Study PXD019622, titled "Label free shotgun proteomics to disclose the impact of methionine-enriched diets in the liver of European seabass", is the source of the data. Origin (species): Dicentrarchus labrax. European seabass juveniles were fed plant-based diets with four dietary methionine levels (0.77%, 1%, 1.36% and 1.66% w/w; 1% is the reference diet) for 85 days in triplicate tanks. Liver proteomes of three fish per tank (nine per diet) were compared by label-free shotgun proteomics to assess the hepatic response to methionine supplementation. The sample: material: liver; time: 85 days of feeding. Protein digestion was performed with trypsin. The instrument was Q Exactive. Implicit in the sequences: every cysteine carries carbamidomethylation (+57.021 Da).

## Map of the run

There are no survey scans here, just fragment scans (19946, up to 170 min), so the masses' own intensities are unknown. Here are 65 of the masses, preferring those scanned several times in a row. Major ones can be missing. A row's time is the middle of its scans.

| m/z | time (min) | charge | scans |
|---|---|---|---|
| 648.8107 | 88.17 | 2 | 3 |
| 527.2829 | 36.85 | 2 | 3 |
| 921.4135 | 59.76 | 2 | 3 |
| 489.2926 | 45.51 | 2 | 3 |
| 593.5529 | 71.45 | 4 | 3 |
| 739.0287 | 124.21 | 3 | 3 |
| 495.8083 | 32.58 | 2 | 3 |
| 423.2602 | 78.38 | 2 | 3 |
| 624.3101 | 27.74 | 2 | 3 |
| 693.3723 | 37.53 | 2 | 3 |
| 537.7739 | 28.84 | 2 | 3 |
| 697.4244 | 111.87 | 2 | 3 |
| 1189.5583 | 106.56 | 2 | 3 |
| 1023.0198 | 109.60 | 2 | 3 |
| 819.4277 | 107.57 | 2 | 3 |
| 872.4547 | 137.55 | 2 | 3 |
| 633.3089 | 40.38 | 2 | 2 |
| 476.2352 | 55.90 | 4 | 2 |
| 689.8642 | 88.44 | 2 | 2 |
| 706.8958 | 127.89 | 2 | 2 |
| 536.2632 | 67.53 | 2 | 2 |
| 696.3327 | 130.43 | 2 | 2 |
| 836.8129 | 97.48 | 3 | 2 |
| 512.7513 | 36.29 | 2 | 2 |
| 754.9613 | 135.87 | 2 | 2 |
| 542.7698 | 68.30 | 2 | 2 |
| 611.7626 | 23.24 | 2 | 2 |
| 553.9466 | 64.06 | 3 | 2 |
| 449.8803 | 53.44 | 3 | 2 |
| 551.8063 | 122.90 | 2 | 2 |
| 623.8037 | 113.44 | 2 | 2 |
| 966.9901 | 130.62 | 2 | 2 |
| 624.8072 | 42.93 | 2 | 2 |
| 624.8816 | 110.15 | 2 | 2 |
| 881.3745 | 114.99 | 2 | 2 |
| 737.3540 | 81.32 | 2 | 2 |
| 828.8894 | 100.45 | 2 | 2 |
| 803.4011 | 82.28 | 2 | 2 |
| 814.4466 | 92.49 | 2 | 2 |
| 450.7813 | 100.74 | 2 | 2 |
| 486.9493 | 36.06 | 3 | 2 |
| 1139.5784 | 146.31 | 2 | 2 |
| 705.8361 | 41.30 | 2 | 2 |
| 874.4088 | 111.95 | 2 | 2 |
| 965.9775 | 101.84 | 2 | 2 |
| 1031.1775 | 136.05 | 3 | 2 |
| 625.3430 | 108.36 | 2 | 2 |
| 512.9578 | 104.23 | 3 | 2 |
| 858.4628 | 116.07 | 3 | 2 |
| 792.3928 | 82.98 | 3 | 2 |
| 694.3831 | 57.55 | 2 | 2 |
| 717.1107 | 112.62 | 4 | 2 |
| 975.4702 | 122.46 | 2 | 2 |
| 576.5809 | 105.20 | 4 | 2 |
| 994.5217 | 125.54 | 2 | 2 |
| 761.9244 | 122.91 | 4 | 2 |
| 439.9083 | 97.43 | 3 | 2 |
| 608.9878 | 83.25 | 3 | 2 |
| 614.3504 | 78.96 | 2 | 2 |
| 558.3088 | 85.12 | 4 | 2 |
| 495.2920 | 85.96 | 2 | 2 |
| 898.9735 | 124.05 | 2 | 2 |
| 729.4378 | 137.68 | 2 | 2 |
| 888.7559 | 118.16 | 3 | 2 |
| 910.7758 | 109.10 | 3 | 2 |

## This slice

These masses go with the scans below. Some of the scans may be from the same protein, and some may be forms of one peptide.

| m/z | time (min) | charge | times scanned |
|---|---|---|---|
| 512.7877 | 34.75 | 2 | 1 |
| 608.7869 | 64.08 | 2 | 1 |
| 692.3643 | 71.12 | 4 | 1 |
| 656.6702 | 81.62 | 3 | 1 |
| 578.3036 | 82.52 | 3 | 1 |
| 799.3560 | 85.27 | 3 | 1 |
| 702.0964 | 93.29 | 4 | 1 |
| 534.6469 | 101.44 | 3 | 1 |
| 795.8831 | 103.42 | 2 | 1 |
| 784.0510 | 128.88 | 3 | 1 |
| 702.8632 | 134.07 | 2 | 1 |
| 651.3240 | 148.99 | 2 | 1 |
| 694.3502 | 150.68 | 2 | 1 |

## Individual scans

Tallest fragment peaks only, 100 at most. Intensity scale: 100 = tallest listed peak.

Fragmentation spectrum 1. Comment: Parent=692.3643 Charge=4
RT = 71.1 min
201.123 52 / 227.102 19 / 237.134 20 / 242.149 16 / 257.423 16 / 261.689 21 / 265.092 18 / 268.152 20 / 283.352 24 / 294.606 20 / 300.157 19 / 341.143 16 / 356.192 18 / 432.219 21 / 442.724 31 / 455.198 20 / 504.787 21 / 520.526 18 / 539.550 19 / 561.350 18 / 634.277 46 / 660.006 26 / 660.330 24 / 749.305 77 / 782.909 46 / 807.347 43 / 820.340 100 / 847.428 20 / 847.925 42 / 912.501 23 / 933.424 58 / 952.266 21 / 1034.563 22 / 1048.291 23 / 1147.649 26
Possible peptides:
* VTASQLSPSSSHKPSILILADSDQER (toss-up)
Peak labels: y7 = 820.340; y6 = 749.305; y8 = 933.424; b2 = 201.123; y5 = 634.277; y3 = 432.219; internal-LAD = 300.157

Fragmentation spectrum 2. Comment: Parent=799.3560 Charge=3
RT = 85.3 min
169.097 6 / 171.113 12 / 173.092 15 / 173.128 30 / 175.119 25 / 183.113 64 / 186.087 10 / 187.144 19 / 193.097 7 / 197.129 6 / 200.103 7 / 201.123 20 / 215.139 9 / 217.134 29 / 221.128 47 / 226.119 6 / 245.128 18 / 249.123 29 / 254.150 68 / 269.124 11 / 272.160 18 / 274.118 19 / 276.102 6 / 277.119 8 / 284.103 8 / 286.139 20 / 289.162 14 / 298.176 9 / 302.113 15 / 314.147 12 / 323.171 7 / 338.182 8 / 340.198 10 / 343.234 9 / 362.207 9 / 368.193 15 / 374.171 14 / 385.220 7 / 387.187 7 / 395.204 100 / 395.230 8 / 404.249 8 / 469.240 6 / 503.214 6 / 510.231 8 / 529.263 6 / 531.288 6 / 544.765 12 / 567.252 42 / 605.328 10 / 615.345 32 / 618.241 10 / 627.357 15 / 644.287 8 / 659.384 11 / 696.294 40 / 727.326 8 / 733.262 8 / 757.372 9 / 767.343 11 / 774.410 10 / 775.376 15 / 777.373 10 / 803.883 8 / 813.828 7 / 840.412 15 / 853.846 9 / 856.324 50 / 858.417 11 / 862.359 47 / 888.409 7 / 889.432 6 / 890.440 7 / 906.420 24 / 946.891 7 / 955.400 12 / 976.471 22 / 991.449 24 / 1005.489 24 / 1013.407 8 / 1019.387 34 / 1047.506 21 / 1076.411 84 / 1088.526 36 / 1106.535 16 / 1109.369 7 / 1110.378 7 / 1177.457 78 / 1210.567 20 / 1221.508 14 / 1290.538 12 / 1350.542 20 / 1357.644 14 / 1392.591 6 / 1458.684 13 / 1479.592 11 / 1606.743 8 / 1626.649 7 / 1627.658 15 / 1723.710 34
Possible peptides:
* VTAVDWPFEEDDSECPNKEK via the M+1 peak (near certain)
Peak labels: b3-H2O = 254.150; b2-H2O = 183.113; y14++ = 862.359; y14 = 1723.710; y5 = 615.345; a2 = 173.128; y8 = 991.449; b2 = 201.123; y11 = 1350.542; internal-AVD = 286.139; b3 = 272.160; y13 13C = 1627.658; y6 = 775.376; y10 = 1221.508; internal-PFE = 374.171; y15++ = 955.400; y12 = 1479.592; internal-PNK = 340.198; internal-PFEED = 618.241; y6-H2O = 757.372; y14-NH3++ = 853.846; internal-PFEEDD = 733.262; y3 = 404.249; y13 = 1626.649; internal-TAVD = 387.187; y13++ = 813.828; y15-NH3++ = 946.891; internal-PFEE = 503.214; internal-PNKE = 469.240
Another precursor seems to contribute: TFLKDGDEVTITGYCEGDGYR, charge 3, m/z 799.36; its peaks: y1 = 175.119; b2 = 249.123; y2 = 338.182; b3 = 362.207; y3 = 395.204; y4 = 510.231; y5 = 567.252; b5 = 605.328; y6 = 696.294; b7 = 777.373; y7 = 856.324; b8 = 906.420; b9 = 1005.489; y8 = 1019.387; y9 = 1076.411; b10 = 1106.535; y10 = 1177.457; y11 = 1290.538

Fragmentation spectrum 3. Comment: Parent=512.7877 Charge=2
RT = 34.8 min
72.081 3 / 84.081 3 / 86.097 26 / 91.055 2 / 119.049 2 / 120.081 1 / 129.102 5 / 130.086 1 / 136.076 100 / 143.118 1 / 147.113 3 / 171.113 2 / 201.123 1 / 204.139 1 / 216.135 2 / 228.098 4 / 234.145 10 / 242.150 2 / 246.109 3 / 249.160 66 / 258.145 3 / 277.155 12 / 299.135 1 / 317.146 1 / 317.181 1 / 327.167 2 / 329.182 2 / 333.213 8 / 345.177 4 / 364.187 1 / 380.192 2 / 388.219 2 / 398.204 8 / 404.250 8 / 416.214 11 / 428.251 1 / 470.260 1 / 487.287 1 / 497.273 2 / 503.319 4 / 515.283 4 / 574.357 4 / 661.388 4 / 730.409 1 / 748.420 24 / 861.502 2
Possible peptides:
* YLSSAVAVSK (near certain)
Peak labels: Y immonium = 136.076; a2 = 249.160; L/I immonium = 86.097; y8 = 748.420; b2 = 277.155; y2 = 234.145; y4 = 404.250; y3 = 333.213; y1-H2O = 129.102; y5 = 503.319; internal-SSAV = 345.177; internal-SSA-H2O = 228.098; y6 = 574.357; y7 = 661.388; V immonium = 72.081; internal-SSA = 246.109; y1 = 147.113; K-NH3 immonium = 84.081; internal-SAV = 258.145; internal-SAVA = 329.182; internal-AV = 171.113; internal-AVA = 242.150; y2-H2O = 216.135; y9 = 861.502; y1-NH3 = 130.086; internal-LS = 201.123; internal-AV-CO = 143.118; y8-H2O = 730.409; b3 = 364.187

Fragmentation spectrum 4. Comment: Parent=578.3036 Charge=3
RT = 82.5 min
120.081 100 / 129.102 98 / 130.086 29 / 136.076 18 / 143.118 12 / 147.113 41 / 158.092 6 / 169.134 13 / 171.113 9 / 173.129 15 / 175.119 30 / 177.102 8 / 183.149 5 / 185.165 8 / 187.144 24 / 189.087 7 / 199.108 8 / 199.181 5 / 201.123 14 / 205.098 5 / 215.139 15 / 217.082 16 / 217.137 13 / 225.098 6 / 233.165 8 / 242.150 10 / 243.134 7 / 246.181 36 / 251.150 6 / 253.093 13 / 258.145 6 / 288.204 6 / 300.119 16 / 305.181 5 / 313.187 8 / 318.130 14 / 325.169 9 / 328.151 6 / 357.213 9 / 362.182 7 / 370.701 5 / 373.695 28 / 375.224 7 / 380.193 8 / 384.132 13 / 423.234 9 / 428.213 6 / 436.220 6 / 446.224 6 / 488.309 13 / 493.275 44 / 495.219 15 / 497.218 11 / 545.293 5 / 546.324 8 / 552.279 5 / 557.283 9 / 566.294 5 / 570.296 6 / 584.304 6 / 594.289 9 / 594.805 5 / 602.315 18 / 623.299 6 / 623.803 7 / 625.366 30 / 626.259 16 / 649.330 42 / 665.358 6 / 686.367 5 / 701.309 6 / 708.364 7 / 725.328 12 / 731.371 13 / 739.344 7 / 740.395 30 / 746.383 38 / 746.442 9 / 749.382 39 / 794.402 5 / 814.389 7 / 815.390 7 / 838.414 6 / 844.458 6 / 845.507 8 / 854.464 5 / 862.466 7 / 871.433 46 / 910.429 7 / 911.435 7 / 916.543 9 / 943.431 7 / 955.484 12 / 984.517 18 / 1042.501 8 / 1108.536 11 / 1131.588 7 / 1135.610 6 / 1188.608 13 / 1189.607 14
Possible peptides:
* KSETVGFIMDHLEVK (near certain)
Peak labels: F immonium = 120.081; y1-H2O = 129.102; y7 = 871.433; y1 = 147.113; b7 = 749.382; y2 = 246.181; y6 = 740.395; y5 = 625.366; y1-NH3 = 130.086; b6 = 602.315; y8 = 984.517; internal-SE = 217.082; internal-SET-H2O = 300.119; internal-TV-CO = 173.129; internal-LE-CO = 215.139; internal-DHLE = 495.219; internal-SET = 318.130; internal-TV = 201.123; y10 13C = 1189.607; b7-H2O = 731.371; y10 = 1188.608; internal-MDH = 384.132; internal-DH = 253.093; y4 = 488.309; b10 = 1108.536; internal-IMDH = 497.218; y3-H2O = 357.213; b2-NH3 = 199.108; internal-GF-CO = 177.102; y5++ = 313.187; internal-HLE = 380.193; b8 = 862.466; y3 = 375.224; internal-LE = 243.134; internal-SE-CO = 189.087; b11++ 13C = 623.803; y9 = 1131.588; internal-HLE-H2O = 362.182; internal-DH-CO = 225.098; y7++ = 436.220; b4-H2O = 428.213; internal-TVG = 258.145; b11++ = 623.299; b6-H2O = 584.304; internal-HL = 251.150; b3-NH3 = 328.151; b4 = 446.224; b8-H2O = 844.458; b5 = 545.293; internal-GF = 205.098; y9++ = 566.294; y6++ = 370.701; y10++ = 594.805

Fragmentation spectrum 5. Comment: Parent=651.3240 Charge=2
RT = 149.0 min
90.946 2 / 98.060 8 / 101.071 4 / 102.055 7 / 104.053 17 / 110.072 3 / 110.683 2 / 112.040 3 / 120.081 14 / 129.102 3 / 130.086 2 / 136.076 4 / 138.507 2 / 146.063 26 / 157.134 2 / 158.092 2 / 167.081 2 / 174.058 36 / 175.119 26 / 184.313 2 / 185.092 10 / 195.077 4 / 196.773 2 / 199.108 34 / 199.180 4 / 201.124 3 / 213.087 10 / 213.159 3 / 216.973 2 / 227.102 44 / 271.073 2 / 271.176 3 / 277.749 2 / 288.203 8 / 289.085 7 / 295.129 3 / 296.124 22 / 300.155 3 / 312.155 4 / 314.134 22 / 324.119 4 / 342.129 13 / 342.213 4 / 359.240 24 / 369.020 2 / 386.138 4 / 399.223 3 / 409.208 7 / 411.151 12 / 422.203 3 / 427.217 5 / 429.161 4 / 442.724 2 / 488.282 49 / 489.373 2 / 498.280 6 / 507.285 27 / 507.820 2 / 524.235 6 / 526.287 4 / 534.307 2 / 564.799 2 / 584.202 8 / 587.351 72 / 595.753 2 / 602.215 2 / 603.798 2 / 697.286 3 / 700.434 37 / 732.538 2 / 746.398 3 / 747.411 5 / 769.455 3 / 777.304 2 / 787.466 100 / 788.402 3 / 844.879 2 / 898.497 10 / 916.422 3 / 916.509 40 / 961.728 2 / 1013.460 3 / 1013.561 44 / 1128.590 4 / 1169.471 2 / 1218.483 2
Possible peptides:
* (ac)-MDPESLVEALR (near certain)
Peak labels: y7 = 787.466; y5 = 587.351; y4 = 488.282; y9 = 1013.561; internal-PE = 227.102; y8 = 916.509; y6 = 700.434; b1 = 174.058; internal-PE-CO = 199.108; y9++ = 507.285; a1 = 146.063; y1 = 175.119; y3 = 359.240; internal-PES-H2O = 296.124; internal-PES = 314.134; M immonium = 104.053; internal-DPE = 342.129; y8-H2O = 898.497; internal-DP-CO = 185.092; internal-DP = 213.087; y2 = 288.203; b5-H2O = 584.202; E immonium = 102.055; b2 = 289.085; y9-H2O++ = 498.280; internal-PESL = 427.217; y3-NH3 = 342.213; internal-DPES = 429.161; y10 = 1128.590; internal-PESLV = 526.287; b3 = 386.138; internal-DPE-H2O = 324.119; internal-VEA = 300.155; internal-SL = 201.124; internal-LV = 213.159; y2-NH3 = 271.176; y7-H2O = 769.455; b6-H2O = 697.286; y1-NH3 = 158.092; y10++ = 564.799; b2-H2O = 271.073; b5 = 602.215

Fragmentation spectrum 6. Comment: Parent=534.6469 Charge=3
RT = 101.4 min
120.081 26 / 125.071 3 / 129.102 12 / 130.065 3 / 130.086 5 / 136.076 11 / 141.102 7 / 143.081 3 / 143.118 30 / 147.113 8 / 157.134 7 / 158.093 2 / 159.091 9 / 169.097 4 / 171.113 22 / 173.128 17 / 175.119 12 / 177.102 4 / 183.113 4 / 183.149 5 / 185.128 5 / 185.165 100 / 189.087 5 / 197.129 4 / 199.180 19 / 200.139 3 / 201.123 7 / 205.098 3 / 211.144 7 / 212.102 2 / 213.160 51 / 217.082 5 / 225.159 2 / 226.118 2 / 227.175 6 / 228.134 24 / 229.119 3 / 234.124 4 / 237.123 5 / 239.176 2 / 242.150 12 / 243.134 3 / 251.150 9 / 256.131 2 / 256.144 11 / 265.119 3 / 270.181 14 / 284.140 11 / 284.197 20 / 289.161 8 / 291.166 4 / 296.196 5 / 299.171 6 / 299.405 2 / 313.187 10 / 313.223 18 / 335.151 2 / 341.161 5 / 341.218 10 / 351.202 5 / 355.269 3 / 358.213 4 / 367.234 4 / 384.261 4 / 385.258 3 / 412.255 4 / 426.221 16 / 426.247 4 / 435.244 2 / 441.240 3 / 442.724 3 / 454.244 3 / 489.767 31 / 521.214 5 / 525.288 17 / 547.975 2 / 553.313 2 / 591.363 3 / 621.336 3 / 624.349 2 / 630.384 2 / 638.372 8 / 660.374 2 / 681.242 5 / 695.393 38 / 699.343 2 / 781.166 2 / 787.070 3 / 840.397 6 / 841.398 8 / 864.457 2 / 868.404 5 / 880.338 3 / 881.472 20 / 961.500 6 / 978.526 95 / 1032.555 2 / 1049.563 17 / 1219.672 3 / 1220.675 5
Possible peptides:
* VIAVGLAPWGLVHNR (near certain)
Peak labels: a2 = 185.165; y8 = 978.526; b2 = 213.160; y6 = 695.393; y8++ = 489.767; internal-AV-CO = 143.118; internal-AVG = 228.134; internal-AV = 171.113; y7 = 881.472; b3 = 284.197; y9 = 1049.563; y4 = 525.288; y3 = 426.221; internal-VGL = 270.181; y1 = 175.119; internal-GLA = 242.150; internal-PW-CO = 256.144; internal-PW = 284.140; internal-IAVG = 341.218; W immonium = 159.091; y2 = 289.161; y5 = 638.372; internal-IA-CO = 157.134; internal-AP-CO = 141.102; y8-NH3 = 961.500; internal-IA = 185.128; internal-PWG = 341.161; internal-AP = 169.097; y3-NH3++ = 205.098; y7++ = 441.240; internal-PWGL = 454.244; y11 = 1219.672; internal-PWGLV = 553.313; y1-NH3 = 158.093

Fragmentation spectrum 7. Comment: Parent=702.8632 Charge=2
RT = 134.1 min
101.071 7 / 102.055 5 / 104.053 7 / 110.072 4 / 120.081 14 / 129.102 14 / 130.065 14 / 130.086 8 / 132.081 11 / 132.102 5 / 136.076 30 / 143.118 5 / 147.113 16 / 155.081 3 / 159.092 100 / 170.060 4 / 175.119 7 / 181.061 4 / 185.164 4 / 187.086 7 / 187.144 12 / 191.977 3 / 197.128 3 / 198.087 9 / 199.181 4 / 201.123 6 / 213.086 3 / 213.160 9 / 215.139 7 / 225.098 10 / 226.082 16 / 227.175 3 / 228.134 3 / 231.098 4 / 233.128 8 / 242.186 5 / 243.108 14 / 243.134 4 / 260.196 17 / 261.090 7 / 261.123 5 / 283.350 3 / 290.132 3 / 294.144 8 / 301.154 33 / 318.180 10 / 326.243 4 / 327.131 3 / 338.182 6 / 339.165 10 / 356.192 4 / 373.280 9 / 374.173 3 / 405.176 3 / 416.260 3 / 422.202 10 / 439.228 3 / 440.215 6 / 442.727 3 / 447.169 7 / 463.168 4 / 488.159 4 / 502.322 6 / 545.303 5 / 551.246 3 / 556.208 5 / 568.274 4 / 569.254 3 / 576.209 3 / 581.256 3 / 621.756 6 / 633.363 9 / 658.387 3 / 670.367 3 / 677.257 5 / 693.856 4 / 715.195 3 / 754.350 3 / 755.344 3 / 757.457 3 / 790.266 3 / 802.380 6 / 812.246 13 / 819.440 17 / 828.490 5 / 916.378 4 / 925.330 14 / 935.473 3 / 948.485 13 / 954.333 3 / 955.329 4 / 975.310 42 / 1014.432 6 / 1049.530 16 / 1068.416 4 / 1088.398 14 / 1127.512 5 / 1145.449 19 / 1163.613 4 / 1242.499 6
Possible peptides:
* QNLTEWMEILK (near certain)
Peak labels: W immonium = 159.092; y2 = 260.196; y6 = 819.440; y8 = 1049.530; y1 = 147.113; b2-NH3 = 226.082; b2 = 243.108; y1-H2O = 129.102; y7 = 948.485; b2-H2O = 225.098; b3-NH3 = 339.165; y3 = 373.280; y5 = 633.363; y1-NH3 = 130.086; M immonium = 104.053; internal-EWM = 447.169; a1 = 101.071; b8-H2O = 1014.432; y4 = 502.322; b4-NH3 = 440.215; b3-H2O = 338.182; b9-H2O = 1127.512; y2-H2O = 242.186; E immonium = 102.055; parent-H2O++ = 693.856; b5-H2O = 568.274; b3 = 356.192; b5-NH3 = 569.254; b6-H2O = 754.350; internal-EWME = 576.209; b4-H2O = 439.228; internal-MEI = 374.173

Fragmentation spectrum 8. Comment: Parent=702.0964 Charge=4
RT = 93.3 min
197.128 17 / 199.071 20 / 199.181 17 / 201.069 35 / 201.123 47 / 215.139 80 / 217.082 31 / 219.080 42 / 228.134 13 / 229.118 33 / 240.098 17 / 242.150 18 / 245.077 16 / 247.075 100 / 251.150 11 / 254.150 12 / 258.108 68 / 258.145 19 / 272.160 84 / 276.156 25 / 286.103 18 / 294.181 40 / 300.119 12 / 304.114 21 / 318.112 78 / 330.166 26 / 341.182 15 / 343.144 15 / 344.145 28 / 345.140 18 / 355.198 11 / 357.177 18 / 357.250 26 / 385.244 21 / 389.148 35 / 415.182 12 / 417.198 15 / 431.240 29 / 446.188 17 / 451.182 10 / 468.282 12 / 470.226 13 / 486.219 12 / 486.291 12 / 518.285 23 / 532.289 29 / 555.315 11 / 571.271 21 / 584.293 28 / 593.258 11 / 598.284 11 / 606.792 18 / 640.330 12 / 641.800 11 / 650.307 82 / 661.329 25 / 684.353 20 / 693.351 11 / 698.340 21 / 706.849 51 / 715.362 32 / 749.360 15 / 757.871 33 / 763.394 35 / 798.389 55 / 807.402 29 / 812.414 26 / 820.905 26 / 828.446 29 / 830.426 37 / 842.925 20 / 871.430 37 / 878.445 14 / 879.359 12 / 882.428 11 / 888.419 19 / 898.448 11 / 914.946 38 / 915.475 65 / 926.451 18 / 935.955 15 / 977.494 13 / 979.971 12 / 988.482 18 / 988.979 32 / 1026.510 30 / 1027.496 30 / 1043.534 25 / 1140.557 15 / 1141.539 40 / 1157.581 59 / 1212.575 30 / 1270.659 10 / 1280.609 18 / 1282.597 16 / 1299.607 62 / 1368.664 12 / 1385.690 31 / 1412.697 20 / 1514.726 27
Possible peptides:
* TLGITSEQFSTDLLSANTQHETHFK (near certain)
Peak labels: b3 = 272.160; y11++ = 650.307; b2 = 215.139; internal-EQ = 258.108; y11 = 1299.607; y6 = 798.389; y12++ = 706.849; internal-LS = 201.123; y2 = 294.181; y9 = 1141.539; y16++ = 914.946; y15++ = 871.430; b8 = 830.426; y13++ = 763.394; internal-DL = 229.118; y17++ 13C = 988.979; internal-SE = 217.082; y8 = 1027.496; y10 = 1212.575; y3 = 431.240; y4 = 532.289; a4 = 357.250; y14++ = 820.905; b8-H2O = 812.414; internal-TDL = 330.166; y5 = 661.329; internal-STD = 304.114; b4 = 385.244; y9++ = 571.271; y12-NH3++ = 698.340; internal-SE-H2O = 199.071; y12 = 1412.697; b7-H2O = 684.353; y10++ = 606.792; y17++ = 988.482; internal-STD-H2O = 286.103; y7 = 926.451; internal-SEQ = 345.140; b12 = 1280.609; b2-H2O = 197.128; internal-EQ-H2O = 240.098; internal-TSEQ = 446.188; internal-STDL = 417.198; b9 = 977.494; y17-NH3++ = 979.971; b5-H2O = 468.282; b5 = 486.291; b3-H2O = 254.150; y10-NH3++ = 598.284; y11-NH3++ = 641.800; b6-H2O = 555.315; internal-FSTD = 451.182

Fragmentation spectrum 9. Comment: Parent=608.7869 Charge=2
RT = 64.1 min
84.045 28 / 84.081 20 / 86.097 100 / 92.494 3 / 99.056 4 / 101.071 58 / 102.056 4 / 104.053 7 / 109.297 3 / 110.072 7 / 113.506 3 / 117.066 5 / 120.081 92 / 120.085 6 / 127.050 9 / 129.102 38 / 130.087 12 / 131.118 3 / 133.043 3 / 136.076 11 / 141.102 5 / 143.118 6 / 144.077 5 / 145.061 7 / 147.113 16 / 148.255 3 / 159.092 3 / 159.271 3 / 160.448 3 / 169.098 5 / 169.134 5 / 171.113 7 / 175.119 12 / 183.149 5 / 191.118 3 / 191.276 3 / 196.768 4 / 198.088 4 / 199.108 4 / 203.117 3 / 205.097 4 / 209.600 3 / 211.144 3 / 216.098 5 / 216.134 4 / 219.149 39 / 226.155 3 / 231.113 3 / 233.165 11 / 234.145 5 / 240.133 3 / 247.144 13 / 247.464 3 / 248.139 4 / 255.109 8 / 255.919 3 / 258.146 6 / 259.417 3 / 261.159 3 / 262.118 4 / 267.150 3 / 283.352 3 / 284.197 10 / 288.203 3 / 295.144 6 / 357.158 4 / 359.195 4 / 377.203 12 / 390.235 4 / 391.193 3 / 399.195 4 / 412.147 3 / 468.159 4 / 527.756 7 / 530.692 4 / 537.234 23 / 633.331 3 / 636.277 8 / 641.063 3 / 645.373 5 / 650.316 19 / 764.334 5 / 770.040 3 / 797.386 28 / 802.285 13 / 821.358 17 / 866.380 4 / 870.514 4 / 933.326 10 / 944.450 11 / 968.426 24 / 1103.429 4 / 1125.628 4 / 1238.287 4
Possible peptides:
* GSQFFICTEK (near certain)
Peak labels: L/I immonium = 86.097; F immonium = 120.081; Q immonium = 101.071; y1-H2O = 129.102; E-H2O immonium = 84.045; y6 = 797.386; y4 = 537.234; K-NH3 immonium = 84.081; y5 = 650.316; y1 = 147.113; y3 = 377.203; y1-NH3 = 130.087; y7 = 944.450; b2-H2O = 127.050; b3-H2O = 255.109; b2 = 145.061; y8-H2O++ = 527.756; y2-H2O = 258.146; a2 = 117.066; y6++ = 399.195; y3-H2O = 359.195; E immonium = 102.056; C(cam) immonium = 133.043

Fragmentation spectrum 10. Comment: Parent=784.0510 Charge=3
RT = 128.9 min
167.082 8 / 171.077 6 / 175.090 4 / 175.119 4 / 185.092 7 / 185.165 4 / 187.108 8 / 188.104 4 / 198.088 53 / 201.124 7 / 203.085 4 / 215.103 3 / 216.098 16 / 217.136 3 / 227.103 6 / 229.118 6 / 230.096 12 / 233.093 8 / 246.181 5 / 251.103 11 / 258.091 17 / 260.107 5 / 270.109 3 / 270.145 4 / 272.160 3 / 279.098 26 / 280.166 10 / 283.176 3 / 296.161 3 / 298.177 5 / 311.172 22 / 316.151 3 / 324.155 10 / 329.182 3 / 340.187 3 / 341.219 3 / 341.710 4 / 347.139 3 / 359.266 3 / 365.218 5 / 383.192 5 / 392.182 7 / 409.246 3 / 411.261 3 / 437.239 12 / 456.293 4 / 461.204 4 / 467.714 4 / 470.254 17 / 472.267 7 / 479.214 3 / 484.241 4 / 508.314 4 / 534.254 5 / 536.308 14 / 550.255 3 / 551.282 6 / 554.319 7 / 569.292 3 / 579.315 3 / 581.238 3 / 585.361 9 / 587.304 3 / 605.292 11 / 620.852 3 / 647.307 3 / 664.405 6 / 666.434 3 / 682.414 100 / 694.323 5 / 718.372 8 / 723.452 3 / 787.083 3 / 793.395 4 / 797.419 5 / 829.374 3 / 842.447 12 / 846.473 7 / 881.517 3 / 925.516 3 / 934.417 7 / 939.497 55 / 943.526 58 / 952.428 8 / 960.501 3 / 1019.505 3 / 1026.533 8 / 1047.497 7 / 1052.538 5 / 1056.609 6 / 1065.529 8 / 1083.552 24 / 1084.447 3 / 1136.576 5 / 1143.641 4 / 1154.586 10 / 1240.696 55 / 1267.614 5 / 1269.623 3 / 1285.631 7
Possible peptides:
* YDLSSVETGIMAGSPCPPELVK (near certain)
Peak labels: y6 = 682.414; y8 = 939.497; internal-AGS-H2O = 198.088; b2 = 279.098; y10 = 1083.552; y8++ = 470.254; internal-AGS = 216.098; internal-PPELV = 536.308; y7 = 842.447; internal-PPEL = 437.239; a2 = 251.103; internal-PPE = 324.155; y11 = 1154.586; y5 = 585.361; b9 = 952.428; y9 = 1026.533; b9-H2O = 934.417; y12 = 1285.631; b3 = 392.182; b10-H2O = 1047.497; y6-H2O = 664.405; internal-PCPPEL = 694.323; y2 = 246.181; y11-H2O = 1136.576; y12-H2O = 1267.614; internal-MAG = 260.107; y6++ = 341.710; b4-H2O = 461.204; internal-PEL = 340.187; internal-DLS = 316.151; y3 = 359.266; internal-TGI = 272.160; internal-PCPPE = 581.238; b6-H2O = 647.307; internal-MAGS = 347.139; b4 = 479.214

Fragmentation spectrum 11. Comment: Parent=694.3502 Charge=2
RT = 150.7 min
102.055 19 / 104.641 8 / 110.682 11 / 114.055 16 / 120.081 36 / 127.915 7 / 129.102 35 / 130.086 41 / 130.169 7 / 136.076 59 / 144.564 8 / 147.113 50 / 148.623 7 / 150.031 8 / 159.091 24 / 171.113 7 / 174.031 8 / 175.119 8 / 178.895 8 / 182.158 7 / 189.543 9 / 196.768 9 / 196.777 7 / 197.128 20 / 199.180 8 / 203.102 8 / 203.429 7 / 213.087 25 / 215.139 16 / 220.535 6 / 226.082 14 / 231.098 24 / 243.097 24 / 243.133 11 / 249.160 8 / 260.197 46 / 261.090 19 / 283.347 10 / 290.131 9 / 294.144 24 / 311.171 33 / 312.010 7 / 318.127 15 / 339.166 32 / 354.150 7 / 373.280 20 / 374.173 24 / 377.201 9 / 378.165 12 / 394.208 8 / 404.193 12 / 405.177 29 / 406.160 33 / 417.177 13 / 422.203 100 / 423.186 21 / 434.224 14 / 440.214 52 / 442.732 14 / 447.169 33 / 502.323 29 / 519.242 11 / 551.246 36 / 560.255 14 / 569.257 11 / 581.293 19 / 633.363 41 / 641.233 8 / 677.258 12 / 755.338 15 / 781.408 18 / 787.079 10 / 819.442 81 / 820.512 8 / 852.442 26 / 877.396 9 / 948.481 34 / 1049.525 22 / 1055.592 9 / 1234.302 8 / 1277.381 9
Relative to scan 7, this peptide measures about 17.03 Da lighter. The peaks in common include that scan's y1, y2, y3, y4, y5, y6, y7 and y8. Moved by the same mass: scan 7's b2 to 226.082, b3 to 339.166.
Possible peptides:
* (pyro)-QNLTEWMEILK (near certain)
Peak labels: b4-H2O = 422.203; y6 = 819.442; b4 = 440.214; y1 = 147.113; y2 = 260.197; y1-NH3 = 130.086; y5 = 633.363; b5-H2O = 551.246; y1-H2O = 129.102; y7 = 948.481; a3 = 311.171; internal-EWM = 447.169; b3 = 339.166; y4 = 502.323; internal-TE-H2O = 213.087; W immonium = 159.091; internal-MEI = 374.173; internal-TE = 231.098; y8 = 1049.525; b4-NH3 = 423.186; internal-LT-H2O = 197.128; y3 = 373.280; internal-ME = 261.090; E immonium = 102.055; internal-LT = 215.139; internal-WM = 318.127; b6 = 755.338; internal-WMEI = 560.255; b2 = 226.082; internal-TEW = 417.177; internal-EI = 243.133; b5 = 569.257; internal-WM-CO = 290.131; internal-TE-CO = 203.102

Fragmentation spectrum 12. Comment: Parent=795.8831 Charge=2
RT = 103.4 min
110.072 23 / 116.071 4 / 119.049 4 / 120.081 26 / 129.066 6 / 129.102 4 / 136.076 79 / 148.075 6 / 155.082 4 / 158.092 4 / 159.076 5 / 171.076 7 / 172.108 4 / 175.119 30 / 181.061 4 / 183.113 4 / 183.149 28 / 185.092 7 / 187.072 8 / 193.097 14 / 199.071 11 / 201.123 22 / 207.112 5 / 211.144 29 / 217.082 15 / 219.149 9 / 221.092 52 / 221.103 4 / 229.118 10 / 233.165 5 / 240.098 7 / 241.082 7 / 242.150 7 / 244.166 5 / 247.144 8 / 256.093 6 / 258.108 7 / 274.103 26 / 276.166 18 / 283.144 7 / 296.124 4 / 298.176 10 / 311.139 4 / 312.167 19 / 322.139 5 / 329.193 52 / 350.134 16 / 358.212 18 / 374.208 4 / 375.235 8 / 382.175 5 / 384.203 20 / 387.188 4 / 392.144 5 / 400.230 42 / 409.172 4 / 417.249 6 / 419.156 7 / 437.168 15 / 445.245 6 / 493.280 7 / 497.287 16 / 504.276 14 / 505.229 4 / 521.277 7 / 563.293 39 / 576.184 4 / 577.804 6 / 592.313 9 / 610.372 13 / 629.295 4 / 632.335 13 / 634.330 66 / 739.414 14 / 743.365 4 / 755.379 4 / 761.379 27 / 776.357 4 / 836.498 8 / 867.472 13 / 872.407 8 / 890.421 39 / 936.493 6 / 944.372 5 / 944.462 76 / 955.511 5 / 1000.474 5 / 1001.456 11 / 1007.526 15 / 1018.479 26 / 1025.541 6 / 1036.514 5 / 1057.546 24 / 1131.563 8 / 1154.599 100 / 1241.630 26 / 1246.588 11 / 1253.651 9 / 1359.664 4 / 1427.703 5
Possible peptides:
* YGESPLFYAYAPGR (near certain)
Peak labels: y10 = 1154.599; Y immonium = 136.076; y8 = 944.462; y6 = 634.330; b2 = 221.092; y3 = 329.193; y4 = 400.230; y5 = 563.293; y1 = 175.119; internal-PL = 211.144; internal-PL-CO = 183.149; y11 = 1241.630; F immonium = 120.081; internal-GES = 274.103; y9 = 1057.546; y3-NH3 = 312.167; internal-PLF = 358.212; b3 = 350.134; internal-ES = 217.082; b4 = 437.168; a2 = 193.097; internal-ES-H2O = 199.071; internal-SPL = 298.176; internal-PLFYA = 592.313; internal-GE = 187.072; internal-SP = 185.092; internal-PLFY = 521.277; b4-H2O = 419.156; internal-FY-CO = 283.144; internal-SPLF = 445.245; y10++ = 577.804; internal-GES-H2O = 256.093; a3 = 322.139; internal-GE-CO = 159.076; internal-FYA = 382.175; y13 = 1427.703; internal-PLFYAY = 755.379; internal-FY = 311.139; b7-H2O = 776.357; internal-PG = 155.082; a4 = 409.172; y1-NH3 = 158.092; b6-H2O = 629.295

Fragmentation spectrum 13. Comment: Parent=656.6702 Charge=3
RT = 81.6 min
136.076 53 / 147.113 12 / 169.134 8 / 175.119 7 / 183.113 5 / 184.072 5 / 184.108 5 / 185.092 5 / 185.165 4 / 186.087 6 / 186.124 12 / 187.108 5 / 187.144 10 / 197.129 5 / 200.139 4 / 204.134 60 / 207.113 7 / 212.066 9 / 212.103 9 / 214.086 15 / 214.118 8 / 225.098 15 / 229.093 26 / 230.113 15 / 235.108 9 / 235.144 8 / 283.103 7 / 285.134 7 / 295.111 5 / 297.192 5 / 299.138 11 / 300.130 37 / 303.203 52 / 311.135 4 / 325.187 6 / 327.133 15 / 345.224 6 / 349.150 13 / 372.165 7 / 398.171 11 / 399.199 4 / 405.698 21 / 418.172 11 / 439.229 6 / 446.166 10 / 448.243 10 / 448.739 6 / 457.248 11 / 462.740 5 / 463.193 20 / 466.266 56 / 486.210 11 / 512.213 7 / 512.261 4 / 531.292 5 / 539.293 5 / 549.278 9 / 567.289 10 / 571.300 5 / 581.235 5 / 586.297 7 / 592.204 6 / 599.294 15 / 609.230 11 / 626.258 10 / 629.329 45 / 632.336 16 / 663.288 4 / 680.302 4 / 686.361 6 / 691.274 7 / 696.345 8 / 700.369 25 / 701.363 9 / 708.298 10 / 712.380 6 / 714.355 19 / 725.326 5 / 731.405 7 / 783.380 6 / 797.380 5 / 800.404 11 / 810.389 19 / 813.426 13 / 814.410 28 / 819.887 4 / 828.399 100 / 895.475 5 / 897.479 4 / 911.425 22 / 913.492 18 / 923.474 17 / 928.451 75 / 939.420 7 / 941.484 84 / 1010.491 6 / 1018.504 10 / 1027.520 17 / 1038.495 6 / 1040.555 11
Possible peptides:
* GATLSHFNIVNNAYYVGK (near certain)
Peak labels: b8 = 828.399; b9 = 941.484; y8 = 928.451; y2 = 204.134; y4 = 466.266; Y immonium = 136.076; y3 = 303.203; y5 = 629.329; internal-NNA = 300.130; y7 = 814.410; internal-NN = 229.093; y6 = 700.369; y8-NH3 = 911.425; b8-H2O++ = 405.698; internal-NNAY = 463.193; b7 = 714.355; b8-H2O = 810.389; a9 = 913.492; y9 = 1027.520; b9-H2O = 923.474; internal-YY = 327.133; b3 = 230.113; internal-SH = 225.098; internal-NAY = 349.150; y2-H2O = 186.124; y1 = 147.113; internal-YY-CO = 299.138; a8 = 800.404; internal-AYY = 398.171; internal-SHFN = 486.210; b10 = 1040.555; b6 = 567.289; y12++ = 701.363; internal-AY = 235.108; b3-H2O = 212.103; b6-H2O = 549.278; internal-VN = 214.118; b7-H2O = 696.345; internal-NAYY = 512.213; internal-HF = 285.134; internal-SHF = 372.165; internal-AY-CO = 207.113; y9-NH3 = 1010.491; internal-TLSH = 439.229; a7 = 686.361; b4-H2O = 325.187; internal-NA = 186.087; y2-NH3 = 187.108; a6 = 539.293; y7-NH3 = 797.380; y7-NH3++ = 399.199; b10-NH3++ = 512.261

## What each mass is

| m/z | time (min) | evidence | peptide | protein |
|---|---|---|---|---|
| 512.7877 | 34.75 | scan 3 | YLSSAVAVSK | cad |
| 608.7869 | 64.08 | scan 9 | GSQFFICTEK | ppiaa |
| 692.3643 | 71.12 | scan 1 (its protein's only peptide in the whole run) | VTASQLSPSSSHKPSILILADSDQER (uncertain) | cdc42bpab, if the peptide is right (rests on one peptide) |
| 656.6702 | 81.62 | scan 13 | GATLSHFNIVNNAYYVGK | acsf2 |
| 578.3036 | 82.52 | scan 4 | KSETVGFIMDHLEVK | acsf2 |
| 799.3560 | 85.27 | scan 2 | VTAVDWPFEEDDSECPNKEK via the M+1 peak | cad |
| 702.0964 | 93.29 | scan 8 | TLGITSEQFSTDLLSANTQHETHFK | galk2 |
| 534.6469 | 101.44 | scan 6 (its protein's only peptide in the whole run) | VIAVGLAPWGLVHNR | trpm4a (rests on one peptide) |
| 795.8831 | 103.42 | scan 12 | YGESPLFYAYAPGR | galk2 |
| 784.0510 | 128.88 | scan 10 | YDLSSVETGIMAGSPCPPELVK | acsf2 |
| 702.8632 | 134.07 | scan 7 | QNLTEWMEILK | ipo7 |
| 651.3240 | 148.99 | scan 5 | (ac)-MDPESLVEALR | ipo7 |
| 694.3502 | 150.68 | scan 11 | (pyro)-QNLTEWMEILK | ipo7 |

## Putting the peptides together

- Scans 2 and 3: 2 peptides of Multifunctional protein CAD (cad, A0A8C4HKD8). These scans cover residues 1120-1129 and 1369-1388 of its 2240 residues.
- Scans 4, 10 and 13: 3 peptides of Medium-chain acyl-CoA ligase ACSF2, mitochondrial (acsf2, A0A8C4DFY0). These scans cover residues 239-256, 337-358 and 394-408 of its 573 residues.
- Scans 5, 7 and 11: 2 peptides of Importin 7 (ipo7, A0A8C4EP22). These scans cover residues 1-11 and 223-233 of its 1051 residues.
- Scans 8 and 12: 2 peptides of N-acetylgalactosamine kinase (galk2, A0A8C4EIR2). These scans cover residues 29-42 and 303-327 of its 458 residues.